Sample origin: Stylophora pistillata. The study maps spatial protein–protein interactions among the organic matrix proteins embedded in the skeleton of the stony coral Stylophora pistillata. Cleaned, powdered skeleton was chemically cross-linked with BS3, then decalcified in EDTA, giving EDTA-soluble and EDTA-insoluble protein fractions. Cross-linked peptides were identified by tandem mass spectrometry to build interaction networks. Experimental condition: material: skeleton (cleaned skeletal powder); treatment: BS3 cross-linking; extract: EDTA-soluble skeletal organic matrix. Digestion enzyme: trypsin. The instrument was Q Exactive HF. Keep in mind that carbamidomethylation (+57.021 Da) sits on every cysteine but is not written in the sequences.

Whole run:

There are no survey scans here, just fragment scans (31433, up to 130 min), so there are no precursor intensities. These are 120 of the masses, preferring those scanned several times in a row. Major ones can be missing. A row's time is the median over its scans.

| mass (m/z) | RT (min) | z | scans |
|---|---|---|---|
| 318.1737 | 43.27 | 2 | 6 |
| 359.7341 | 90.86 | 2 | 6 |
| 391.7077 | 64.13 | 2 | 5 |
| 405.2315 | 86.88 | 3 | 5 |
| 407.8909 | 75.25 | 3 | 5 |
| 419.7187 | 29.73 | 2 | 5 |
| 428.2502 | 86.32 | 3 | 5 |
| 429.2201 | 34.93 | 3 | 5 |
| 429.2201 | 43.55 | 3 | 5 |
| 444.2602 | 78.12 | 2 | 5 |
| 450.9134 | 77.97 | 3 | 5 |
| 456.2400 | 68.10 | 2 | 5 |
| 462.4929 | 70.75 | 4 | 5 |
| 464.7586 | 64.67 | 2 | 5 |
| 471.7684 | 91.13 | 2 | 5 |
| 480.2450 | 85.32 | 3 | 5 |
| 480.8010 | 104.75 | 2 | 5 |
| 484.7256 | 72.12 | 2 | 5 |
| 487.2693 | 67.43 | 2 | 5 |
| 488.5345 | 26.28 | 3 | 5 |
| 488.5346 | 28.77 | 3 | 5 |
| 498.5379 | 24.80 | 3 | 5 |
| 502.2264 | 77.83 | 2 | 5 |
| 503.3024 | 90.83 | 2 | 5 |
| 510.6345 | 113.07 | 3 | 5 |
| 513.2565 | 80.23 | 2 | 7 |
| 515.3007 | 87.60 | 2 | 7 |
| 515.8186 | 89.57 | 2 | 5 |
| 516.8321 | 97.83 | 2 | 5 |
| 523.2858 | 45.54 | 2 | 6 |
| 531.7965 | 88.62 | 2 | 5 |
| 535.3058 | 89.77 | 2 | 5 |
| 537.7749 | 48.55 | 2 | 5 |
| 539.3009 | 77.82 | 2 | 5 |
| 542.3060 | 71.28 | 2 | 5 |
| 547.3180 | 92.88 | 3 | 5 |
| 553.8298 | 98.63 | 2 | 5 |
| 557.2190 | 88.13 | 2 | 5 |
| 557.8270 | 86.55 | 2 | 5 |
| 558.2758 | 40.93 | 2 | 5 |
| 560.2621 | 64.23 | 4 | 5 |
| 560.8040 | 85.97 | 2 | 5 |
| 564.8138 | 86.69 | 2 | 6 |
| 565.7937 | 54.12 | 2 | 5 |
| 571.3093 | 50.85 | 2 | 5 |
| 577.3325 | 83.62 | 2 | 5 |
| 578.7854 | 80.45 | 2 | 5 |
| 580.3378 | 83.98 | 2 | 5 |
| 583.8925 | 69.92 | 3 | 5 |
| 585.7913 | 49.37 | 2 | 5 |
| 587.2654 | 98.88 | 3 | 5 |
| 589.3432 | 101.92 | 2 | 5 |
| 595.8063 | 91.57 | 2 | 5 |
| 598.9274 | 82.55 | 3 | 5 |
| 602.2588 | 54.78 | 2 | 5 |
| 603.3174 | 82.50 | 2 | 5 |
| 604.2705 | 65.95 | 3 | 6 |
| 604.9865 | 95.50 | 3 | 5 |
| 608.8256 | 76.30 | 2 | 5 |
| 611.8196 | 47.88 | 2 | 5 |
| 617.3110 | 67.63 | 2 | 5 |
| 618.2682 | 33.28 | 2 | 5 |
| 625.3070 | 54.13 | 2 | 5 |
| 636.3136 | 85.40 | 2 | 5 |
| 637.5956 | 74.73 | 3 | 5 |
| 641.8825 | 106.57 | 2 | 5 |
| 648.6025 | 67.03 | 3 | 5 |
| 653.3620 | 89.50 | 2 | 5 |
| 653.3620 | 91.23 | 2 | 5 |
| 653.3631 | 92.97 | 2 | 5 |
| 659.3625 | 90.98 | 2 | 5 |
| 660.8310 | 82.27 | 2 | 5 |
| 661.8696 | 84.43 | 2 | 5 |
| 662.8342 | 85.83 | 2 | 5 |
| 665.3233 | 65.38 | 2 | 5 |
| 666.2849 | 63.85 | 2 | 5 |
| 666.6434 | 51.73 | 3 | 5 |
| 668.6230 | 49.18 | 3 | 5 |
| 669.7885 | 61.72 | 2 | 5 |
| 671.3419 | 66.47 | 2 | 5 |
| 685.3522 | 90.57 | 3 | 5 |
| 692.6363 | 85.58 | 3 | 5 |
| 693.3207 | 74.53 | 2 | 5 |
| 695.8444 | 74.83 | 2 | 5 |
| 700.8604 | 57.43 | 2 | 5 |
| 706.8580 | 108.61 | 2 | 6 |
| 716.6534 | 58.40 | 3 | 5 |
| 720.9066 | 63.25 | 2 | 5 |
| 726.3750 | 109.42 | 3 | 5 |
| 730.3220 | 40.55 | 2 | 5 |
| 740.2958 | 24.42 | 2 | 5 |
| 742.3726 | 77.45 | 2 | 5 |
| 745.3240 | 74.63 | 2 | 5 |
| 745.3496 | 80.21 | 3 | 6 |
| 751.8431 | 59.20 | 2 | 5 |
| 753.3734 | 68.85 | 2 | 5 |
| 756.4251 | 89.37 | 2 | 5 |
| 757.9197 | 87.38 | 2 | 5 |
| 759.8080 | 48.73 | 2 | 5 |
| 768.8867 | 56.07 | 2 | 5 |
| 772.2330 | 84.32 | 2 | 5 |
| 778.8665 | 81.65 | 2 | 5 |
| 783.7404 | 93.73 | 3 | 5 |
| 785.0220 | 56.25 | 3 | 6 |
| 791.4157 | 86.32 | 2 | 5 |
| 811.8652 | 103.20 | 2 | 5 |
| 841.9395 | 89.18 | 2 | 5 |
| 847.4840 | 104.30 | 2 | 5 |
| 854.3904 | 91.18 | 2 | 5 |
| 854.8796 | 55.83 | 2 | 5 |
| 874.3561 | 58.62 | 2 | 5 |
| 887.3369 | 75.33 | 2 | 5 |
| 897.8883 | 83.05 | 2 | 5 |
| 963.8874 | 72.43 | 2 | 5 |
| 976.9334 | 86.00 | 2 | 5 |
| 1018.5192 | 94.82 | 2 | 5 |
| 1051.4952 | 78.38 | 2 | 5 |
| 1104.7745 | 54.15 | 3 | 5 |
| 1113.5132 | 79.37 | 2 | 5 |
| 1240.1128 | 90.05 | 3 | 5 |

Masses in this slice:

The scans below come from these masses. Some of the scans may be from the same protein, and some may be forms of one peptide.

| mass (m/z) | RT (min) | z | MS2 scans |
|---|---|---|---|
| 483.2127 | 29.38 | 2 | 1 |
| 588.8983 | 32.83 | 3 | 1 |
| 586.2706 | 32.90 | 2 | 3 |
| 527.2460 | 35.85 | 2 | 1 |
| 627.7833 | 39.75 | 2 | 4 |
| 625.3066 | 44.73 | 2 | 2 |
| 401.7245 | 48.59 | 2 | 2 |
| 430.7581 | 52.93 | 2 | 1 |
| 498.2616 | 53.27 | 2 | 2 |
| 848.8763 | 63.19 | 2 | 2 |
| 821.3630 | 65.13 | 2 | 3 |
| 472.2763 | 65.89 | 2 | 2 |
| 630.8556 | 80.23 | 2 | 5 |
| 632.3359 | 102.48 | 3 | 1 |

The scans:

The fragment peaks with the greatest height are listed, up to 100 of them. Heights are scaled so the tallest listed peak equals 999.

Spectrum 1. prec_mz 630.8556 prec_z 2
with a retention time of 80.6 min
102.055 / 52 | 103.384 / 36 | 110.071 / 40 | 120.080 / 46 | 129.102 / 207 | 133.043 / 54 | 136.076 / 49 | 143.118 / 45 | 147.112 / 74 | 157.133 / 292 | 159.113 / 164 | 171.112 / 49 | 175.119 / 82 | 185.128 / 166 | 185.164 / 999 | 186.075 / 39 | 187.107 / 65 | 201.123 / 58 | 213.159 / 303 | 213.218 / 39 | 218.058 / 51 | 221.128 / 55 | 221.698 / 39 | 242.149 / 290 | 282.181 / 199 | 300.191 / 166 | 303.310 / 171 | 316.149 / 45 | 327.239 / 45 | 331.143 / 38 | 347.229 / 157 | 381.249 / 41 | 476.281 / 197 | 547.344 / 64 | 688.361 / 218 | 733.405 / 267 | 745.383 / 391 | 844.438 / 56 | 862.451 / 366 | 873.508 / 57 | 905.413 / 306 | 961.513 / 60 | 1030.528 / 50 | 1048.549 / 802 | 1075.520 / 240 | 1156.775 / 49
Annotation: 185.164 [a2]; 1048.549 [y10]; 862.451 [y8]; 213.159 [b2]; 733.405 [y7]; 129.102 [y1-H2O]; 282.181 [b3-H2O]; 300.191 [b3]; 159.113 [int SV-CO]; 347.229 [y3]; 147.112 [y1]; 187.107 [int SV]; 547.344 [y5]; 961.513 [y9]; 201.123 [int IS]; 844.438 [y8-H2O]; 102.055 [imm E]; 316.149 [int SVE]; 381.249 [b4-H2O]
Potential peptides: {"VISVEGESLTVK": "very high"}

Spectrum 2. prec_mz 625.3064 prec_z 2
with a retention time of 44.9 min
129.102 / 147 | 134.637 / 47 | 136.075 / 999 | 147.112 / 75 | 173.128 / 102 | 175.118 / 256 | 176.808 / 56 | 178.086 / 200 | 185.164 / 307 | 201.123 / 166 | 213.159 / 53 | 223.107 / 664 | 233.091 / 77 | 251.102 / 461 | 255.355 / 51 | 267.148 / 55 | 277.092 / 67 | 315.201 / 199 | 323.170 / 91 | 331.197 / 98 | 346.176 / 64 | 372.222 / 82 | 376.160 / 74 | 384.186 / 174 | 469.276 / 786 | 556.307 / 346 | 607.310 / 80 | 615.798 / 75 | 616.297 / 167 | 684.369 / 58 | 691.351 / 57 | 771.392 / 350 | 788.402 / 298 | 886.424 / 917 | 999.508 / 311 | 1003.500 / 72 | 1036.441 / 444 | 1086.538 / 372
Annotation: 136.075 [imm Y]; 886.424 [y9]; 469.276 [y5]; 223.107 [a2]; 251.102 [b2]; 1086.538 [y11]; 771.392 [y8]; 556.307 [y6]; 999.508 [y10]; 315.201 [y3]; 616.297 [precursor-H2O^2+]; 201.123 [y2-NH3]; 129.102 [y1-H2O]; 323.170 [int PGPA]; 372.222 [y4]; 233.091 [b2-H2O]; 147.112 [y1]; 346.176 [b3-H2O]; 684.369 [y7]
Potential peptides: {"YSIDSQSPGPAK": "very high"}

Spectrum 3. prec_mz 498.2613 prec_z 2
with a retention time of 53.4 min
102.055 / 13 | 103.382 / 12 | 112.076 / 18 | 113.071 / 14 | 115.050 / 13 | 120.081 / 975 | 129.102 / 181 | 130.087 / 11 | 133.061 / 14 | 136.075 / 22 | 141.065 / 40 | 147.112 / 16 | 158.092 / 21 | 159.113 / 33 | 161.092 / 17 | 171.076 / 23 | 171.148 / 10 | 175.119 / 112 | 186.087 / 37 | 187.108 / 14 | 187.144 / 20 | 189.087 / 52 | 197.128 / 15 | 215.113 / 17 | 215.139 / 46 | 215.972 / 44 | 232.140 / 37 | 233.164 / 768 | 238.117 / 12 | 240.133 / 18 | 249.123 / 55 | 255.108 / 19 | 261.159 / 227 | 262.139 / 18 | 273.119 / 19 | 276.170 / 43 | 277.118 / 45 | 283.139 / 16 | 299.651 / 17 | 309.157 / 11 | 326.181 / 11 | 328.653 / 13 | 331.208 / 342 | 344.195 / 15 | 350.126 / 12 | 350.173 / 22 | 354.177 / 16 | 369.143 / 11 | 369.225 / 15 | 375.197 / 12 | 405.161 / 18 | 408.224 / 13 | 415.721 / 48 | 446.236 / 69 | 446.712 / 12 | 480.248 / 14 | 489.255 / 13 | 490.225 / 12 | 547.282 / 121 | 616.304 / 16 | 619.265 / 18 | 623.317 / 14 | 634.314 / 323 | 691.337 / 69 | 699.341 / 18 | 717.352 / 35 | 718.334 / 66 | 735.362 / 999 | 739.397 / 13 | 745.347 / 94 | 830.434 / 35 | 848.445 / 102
Annotation: 735.362 [y7]; 120.081 [imm F]; 233.164 [a2]; 331.208 [y3]; 634.314 [y6]; 261.159 [b2]; 547.282 [y5]; 175.119 [y1]; 848.445 [y8]; 446.236 [y4]; 718.334 [y7-NH3]; 189.087 [int TS]; 415.721 [y8-H2O^2+]; 215.139 [int LT]; 232.140 [y2]; 717.352 [y7-H2O]; 830.434 [y8-H2O]; 171.076 [int TS-H2O]; 158.092 [y1-NH3]; 187.144 [int LT-CO]; 405.161 [int TSTD]; 215.113 [y2-NH3]; 161.092 [int TS-CO]; 616.304 [y6-H2O]; 197.128 [int LT-H2O]; 344.195 [b3-H2O]; 489.255 [precursor-H2O^2+]
Potential peptides: {"FLTSTDVGR": "very high"}

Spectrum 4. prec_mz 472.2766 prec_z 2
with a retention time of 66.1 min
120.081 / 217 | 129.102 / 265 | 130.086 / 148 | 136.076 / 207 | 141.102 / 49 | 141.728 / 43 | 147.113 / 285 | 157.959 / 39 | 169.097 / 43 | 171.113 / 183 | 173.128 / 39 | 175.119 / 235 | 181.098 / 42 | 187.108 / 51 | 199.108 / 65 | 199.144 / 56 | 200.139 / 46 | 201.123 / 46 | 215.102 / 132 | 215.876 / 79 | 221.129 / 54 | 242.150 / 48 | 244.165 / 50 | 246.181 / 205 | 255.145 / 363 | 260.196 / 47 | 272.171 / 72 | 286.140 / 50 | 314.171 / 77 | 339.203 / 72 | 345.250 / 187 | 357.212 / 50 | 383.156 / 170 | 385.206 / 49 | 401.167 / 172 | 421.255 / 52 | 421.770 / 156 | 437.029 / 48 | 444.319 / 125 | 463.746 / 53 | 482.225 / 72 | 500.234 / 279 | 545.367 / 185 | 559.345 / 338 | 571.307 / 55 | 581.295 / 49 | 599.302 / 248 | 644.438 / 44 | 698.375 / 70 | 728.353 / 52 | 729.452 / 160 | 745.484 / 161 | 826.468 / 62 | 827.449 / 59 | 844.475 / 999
Annotation: 844.475 [y8]; 559.345 [y5]; 147.113 [y1]; 500.234 [b5]; 129.102 [y1-H2O]; 599.302 [b6]; 246.181 [y2]; 345.250 [y3]; 171.113 [int GI]; 401.167 [int N(deam)GID]; 729.452 [y7]; 130.086 [y1-NH3]; 215.102 [b2]; 444.319 [y4]; 314.171 [int DVV]; 482.225 [b5-H2O]; 698.375 [b7]; 826.468 [y8-H2O]; 827.449 [y8-NH3]; 199.144 [int VV]; 571.307 [a6]; 187.108 [a2]; 357.212 [a4]; 286.140 [int N(deam)GI]; 581.295 [b6-H2O]; 385.206 [b4]
Potential peptides: {"VN(deam)GIDVVVK": "very high"}

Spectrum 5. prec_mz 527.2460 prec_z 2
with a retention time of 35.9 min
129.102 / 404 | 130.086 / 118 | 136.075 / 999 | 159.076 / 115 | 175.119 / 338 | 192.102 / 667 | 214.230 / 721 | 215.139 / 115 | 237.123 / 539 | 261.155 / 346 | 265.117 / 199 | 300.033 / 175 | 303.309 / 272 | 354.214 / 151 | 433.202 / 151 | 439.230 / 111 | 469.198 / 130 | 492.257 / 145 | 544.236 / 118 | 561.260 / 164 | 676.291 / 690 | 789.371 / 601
Annotation: 136.075 [imm Y]; 676.291 [y7]; 789.371 [y8]; 237.123 [a2]; 129.102 [y1-H2O]; 261.155 [y3]; 265.117 [b2]; 561.260 [y6]; 433.202 [y5]; 544.236 [y6-NH3]; 130.086 [y1-NH3]; 215.139 [int TI]
Potential peptides: {"YTIDQGN(deam)GGK": "very high"}

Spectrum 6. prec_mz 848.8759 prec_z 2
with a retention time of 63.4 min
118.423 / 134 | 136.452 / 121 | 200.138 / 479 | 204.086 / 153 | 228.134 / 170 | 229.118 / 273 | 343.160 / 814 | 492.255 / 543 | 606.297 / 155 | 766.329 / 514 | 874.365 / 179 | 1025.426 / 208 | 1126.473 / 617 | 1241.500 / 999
Annotation: 1241.500 [y10]; 343.160 [b3]; 1126.473 [y9]; 492.255 [y4]; 766.329 [y6]; 200.138 [int NI-CO]; 229.118 [b2]; 1025.426 [y8]; 228.134 [int NI]; 606.297 [y5]
Potential peptides: {"VENIDTCVCNPGYR": "very high"}

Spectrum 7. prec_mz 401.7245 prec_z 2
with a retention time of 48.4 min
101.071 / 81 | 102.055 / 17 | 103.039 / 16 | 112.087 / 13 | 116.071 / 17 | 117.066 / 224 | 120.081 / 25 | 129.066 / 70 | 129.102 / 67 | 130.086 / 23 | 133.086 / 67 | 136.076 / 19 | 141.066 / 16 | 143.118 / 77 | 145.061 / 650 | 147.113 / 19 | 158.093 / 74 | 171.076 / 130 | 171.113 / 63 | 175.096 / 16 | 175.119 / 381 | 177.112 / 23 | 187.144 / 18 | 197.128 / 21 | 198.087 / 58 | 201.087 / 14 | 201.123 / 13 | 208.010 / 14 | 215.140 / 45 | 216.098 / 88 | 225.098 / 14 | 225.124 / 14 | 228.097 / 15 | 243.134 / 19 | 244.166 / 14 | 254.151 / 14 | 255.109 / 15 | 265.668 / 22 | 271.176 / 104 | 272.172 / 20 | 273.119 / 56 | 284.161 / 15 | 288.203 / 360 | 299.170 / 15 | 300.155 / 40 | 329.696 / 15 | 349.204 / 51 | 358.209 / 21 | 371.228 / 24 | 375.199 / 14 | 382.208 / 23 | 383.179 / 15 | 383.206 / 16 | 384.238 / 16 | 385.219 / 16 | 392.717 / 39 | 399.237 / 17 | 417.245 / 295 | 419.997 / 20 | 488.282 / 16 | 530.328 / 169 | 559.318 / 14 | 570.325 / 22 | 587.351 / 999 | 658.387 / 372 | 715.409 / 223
Annotation: 587.351 [y5]; 145.061 [b2]; 175.119 [y1]; 658.387 [y6]; 288.203 [y2]; 417.245 [y3]; 117.066 [a2]; 715.409 [y7]; 530.328 [y4]; 271.176 [y2-NH3]; 216.098 [b3]; 101.071 [int GA-CO]; 143.118 [int GL-CO]; 158.093 [y1-NH3]; 129.066 [int GA]; 171.113 [int GL]; 198.087 [b3-H2O]; 273.119 [b4]; 349.204 [y7-H2O^2+]; 215.140 [int LE-CO]; 300.155 [int GLE]; 392.717 [precursor-H2O^2+]; 265.668 [y4^2+]; 570.325 [y5-NH3]; 358.209 [y7^2+]; 243.134 [int LE]; 102.055 [imm E]; 399.237 [y3-H2O]; 299.170 [int GAGL]; 255.109 [b4-H2O]; 329.696 [y6^2+]; 225.124 [int LE-H2O]; 112.087 [imm R-NH3]
Potential peptides: {"SGAGLELR": "very high"}

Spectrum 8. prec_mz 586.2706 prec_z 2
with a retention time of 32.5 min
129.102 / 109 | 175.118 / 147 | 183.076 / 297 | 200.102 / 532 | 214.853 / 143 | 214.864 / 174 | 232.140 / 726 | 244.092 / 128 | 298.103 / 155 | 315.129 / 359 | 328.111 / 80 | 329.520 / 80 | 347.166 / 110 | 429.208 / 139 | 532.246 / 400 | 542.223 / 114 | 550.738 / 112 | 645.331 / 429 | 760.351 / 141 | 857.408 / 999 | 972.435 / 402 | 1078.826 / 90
Annotation: 857.408 [y8]; 232.140 [y2]; 200.102 [b2]; 645.331 [y6]; 972.435 [y9]; 532.246 [y5]; 315.129 [b3]; 183.076 [b2-NH3]; 298.103 [b3-NH3]; 175.118 [y1]; 760.351 [y7]; 429.208 [y8^2+]; 244.092 [int QD]; 347.166 [y3]; 328.111 [int DPD]
Potential peptides: {"AQDPDIGQN(deam)GR": "very high"}

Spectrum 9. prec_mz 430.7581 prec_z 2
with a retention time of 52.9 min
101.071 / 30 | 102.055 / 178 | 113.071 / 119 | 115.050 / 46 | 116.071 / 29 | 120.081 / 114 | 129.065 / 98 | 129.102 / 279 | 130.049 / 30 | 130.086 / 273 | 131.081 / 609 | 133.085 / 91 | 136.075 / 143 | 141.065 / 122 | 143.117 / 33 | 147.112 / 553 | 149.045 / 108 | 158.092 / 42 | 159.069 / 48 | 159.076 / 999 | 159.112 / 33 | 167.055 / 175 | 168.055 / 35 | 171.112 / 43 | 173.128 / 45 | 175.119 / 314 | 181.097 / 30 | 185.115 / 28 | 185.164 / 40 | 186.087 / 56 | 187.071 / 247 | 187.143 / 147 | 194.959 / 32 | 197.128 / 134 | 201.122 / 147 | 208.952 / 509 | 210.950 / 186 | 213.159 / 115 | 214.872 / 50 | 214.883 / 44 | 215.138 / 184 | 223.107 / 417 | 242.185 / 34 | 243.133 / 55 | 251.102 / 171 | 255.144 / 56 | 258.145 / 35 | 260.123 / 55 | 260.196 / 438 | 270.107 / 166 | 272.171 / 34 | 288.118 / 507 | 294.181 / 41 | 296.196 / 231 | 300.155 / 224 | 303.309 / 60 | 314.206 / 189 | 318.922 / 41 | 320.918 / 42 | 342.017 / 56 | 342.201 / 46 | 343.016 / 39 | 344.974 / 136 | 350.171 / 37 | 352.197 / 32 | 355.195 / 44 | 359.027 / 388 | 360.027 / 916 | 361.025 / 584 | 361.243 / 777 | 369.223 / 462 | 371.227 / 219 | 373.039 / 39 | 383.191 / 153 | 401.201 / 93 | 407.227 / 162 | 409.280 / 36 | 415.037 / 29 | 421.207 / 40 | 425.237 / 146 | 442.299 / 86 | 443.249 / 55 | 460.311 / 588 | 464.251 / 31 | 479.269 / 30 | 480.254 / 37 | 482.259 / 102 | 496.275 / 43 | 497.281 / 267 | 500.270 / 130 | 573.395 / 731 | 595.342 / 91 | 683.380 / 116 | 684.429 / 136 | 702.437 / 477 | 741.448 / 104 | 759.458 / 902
Annotation: 159.076 [b2]; 759.458 [y7]; 361.243 [y3]; 573.395 [y5]; 131.081 [a2]; 460.311 [y4]; 147.112 [y1]; 288.118 [b3]; 702.437 [y6]; 260.196 [y2]; 129.102 [y1-H2O]; 130.086 [y1-NH3]; 187.071 [int GE]; 296.196 [int IVT-H2O]; 300.155 [int GEI]; 371.227 [y7-H2O^2+]; 314.206 [int IVT]; 215.138 [int TI]; 102.055 [imm E]; 270.107 [b3-H2O]; 383.191 [b4-H2O]; 201.122 [int VT]; 187.143 [int TI-CO]; 684.429 [y6-H2O]; 197.128 [int TI-H2O]; 500.270 [b5]; 141.065 [b2-H2O]; 213.159 [int IV]; 741.448 [y7-H2O]; 482.259 [b5-H2O]; 401.201 [b4]; 442.299 [y4-H2O]; 243.133 [int EI]; 260.123 [a3]; 443.249 [int EIVT]; 342.201 [int EIV]; 173.128 [int VT-CO]; 185.164 [int IV-CO]; 242.185 [y2-H2O]
Potential peptides: {"TGEIVTIK": "very high"}

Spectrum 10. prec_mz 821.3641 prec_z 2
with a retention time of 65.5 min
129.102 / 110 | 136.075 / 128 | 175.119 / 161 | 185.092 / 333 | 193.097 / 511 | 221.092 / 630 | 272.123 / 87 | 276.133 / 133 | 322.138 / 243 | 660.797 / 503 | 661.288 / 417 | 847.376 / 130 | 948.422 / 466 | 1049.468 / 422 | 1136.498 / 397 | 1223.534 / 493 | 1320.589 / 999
Annotation: 1320.589 [y11]; 221.092 [b2]; 193.097 [a2]; 660.797 [y11^2+]; 1223.534 [y10]; 948.422 [y7]; 1049.468 [y8]; 1136.498 [y9]; 185.092 [int PS]; 322.138 [b3]; 175.119 [y1]; 847.376 [y6]; 136.075 [imm Y]; 272.123 [int PSS]
Potential peptides: {"GYTPSSTTSVCYYR": "very high"}

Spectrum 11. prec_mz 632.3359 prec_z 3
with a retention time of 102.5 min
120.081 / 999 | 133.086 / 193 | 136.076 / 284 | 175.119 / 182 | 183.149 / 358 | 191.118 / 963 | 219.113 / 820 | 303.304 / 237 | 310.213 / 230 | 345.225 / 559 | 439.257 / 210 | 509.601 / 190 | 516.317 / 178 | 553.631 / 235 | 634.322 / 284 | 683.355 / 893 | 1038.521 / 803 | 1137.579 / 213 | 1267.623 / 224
Annotation: 120.081 [imm F]; 191.118 [a2]; 683.355 [y12^2+]; 219.113 [b2]; 1038.521 [y9]; 345.225 [y3]; 136.076 [imm Y]; 310.213 [int PIV]; 1137.579 [y10]; 439.257 [int PIVE]; 175.119 [y1]
Potential peptides: {"AFTPIVEVYATDKDIGR": "high"}

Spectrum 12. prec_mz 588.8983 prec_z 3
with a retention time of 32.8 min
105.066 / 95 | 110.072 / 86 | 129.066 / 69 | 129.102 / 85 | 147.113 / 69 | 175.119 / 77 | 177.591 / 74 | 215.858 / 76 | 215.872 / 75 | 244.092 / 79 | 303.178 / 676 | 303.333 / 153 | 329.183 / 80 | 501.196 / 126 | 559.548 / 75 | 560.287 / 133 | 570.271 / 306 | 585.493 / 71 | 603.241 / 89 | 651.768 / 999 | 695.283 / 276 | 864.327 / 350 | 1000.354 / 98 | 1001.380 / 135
Annotation: 651.768 [y11^2+]; 303.178 [y2]; 864.327 [y7]; 695.283 [y12^2+]; 1001.380 [y8]; 501.196 [y8^2+]; 603.241 [y10^2+]; 110.072 [imm H]; 244.092 [int DQ]; 175.119 [y1]; 129.066 [b2]
Potential peptides: {"AGSCSPGFHGDNCDQR": "very high"}

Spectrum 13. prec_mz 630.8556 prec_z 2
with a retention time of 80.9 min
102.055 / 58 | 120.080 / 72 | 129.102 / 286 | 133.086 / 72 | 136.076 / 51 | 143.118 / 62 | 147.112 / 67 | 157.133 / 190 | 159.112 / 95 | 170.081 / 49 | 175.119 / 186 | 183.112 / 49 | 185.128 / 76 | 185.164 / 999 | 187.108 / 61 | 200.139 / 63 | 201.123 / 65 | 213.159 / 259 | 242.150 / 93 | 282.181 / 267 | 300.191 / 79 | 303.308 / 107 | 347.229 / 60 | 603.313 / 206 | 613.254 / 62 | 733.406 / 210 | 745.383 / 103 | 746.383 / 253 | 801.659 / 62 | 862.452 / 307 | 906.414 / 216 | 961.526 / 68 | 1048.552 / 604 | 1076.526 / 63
The same precursor as scan 1 and at about the same time. Shared peaks include scan 1's b2, b3, y1, y3, y7, y8, y9 and y10.
Annotation: 185.164 [a2]; 1048.552 [y10]; 862.452 [y8]; 129.102 [y1-H2O]; 282.181 [b3-H2O]; 213.159 [b2]; 733.406 [y7]; 159.112 [int SV-CO]; 300.191 [b3]; 961.526 [y9]; 147.112 [y1]; 201.123 [int IS]; 187.108 [int SV]; 347.229 [y3]; 102.055 [imm E]; 183.112 [int IS-H2O]
Potential peptides: {"VISVEGESLTVK": "very high"}

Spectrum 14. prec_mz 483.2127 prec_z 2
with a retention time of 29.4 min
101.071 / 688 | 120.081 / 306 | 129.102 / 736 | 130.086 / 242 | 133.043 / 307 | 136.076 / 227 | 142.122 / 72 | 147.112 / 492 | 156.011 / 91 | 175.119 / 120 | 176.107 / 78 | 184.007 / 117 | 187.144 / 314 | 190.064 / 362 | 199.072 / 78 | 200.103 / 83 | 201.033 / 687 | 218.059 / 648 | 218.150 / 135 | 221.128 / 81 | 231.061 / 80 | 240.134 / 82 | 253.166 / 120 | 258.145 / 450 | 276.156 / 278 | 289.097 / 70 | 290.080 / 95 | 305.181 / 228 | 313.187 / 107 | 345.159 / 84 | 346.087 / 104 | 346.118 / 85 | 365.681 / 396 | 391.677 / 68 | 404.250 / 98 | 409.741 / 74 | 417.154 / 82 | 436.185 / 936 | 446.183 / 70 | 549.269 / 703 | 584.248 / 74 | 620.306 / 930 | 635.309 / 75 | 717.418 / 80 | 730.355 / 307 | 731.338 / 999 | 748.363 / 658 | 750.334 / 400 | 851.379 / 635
Annotation: 731.338 [y6-NH3]; 436.185 [y3]; 620.306 [y5]; 129.102 [y1-H2O]; 549.269 [y4]; 101.071 [imm Q]; 748.363 [y6]; 218.059 [b2]; 147.112 [y1]; 258.145 [y2-H2O]; 365.681 [y6-H2O^2+]; 190.064 [a2]; 133.043 [imm C(cam)]; 730.355 [y6-H2O]; 276.156 [y2]; 130.086 [y1-NH3]; 313.187 [int QAL]; 290.080 [int CE]; 346.118 [b3]; 345.159 [int ALC]; 200.103 [int QA]; 417.154 [b4]; 289.097 [int CQ]; 446.183 [y7-NH3^2+]
Potential peptides: {"GCQALCEK": "very high"}

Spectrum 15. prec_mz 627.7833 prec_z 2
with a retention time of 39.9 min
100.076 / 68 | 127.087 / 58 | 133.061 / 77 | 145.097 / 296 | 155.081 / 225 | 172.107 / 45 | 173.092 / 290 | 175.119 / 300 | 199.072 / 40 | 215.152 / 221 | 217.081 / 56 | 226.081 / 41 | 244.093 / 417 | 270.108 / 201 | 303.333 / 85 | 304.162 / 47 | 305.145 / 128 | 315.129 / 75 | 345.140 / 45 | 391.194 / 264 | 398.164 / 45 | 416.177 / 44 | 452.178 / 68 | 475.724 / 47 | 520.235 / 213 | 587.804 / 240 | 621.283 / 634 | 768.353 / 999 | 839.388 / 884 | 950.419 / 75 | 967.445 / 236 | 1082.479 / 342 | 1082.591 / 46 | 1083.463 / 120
Annotation: 768.353 [y6]; 839.388 [y7]; 621.283 [y5]; 244.093 [int DQ]; 1082.479 [y9]; 175.119 [y1]; 145.097 [a2]; 173.092 [b2]; 391.194 [y3]; 967.445 [y8]; 155.081 [b2-H2O]; 520.235 [y4]; 270.108 [b3-H2O]; 315.129 [int DQA]; 950.419 [y8-NH3]; 217.081 [int TD]; 304.162 [y2]; 345.140 [int TDQ]; 398.164 [b4-H2O]; 416.177 [b4]; 199.072 [int TD-H2O]
Potential peptides: {"ATDQAFTESER": "very high"}

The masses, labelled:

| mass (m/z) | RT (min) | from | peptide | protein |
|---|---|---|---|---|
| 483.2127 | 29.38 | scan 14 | GCQALCEK | STAB2 |
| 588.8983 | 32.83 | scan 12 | AGSCSPGFHGDNCDQR | STAB2 |
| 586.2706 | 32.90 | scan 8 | AQDPDIGQN(deam)GR | Protein dachsous (A0A2B4RUG8) |
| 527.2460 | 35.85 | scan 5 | YTIDQGN(deam)GGK | Protein dachsous (A0A2B4RUG8) |
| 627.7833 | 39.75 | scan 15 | ATDQAFTESER | Protein dachsous (A0A2B4RUG8) |
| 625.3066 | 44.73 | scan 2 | YSIDSQSPGPAK | Protein dachsous (A0A2B4RUG8) |
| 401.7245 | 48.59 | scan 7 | SGAGLELR | STAB2 |
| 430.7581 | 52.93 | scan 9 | TGEIVTIK | Protein dachsous (A0A2B4RUG8) |
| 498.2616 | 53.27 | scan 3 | FLTSTDVGR | STAB2 |
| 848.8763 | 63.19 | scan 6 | VENIDTCVCNPGYR | STAB2 |
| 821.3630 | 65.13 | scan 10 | GYTPSSTTSVCYYR | STAB2 |
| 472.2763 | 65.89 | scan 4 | VN(deam)GIDVVVK | STAB2 |
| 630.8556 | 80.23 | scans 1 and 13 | VISVEGESLTVK | STAB2 |
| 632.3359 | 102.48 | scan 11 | AFTPIVEVYATDKDIGR | Protein dachsous (A0A2B4RUG8) |

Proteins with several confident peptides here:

- Scans 1, 3, 4, 6, 7, 10, 12, 13 and 14: 8 peptides of Stabilin-2 (STAB2, A0A2B4S9A7). These scans cover residues 109-122, 404-412, 439-450, 524-537, 649-664, 1089-1097, 1167-1174 and 1576-1583 of its 2216 residues.
- Scans 2, 5, 8, 9, 11 and 15: 6 peptides of Protein dachsous (ds, A0A2B4RUG8). These scans cover residues 261-277, 1340-1349, 1445-1456, 1486-1496, 1752-1762 and 2613-2620 of its 3342 residues.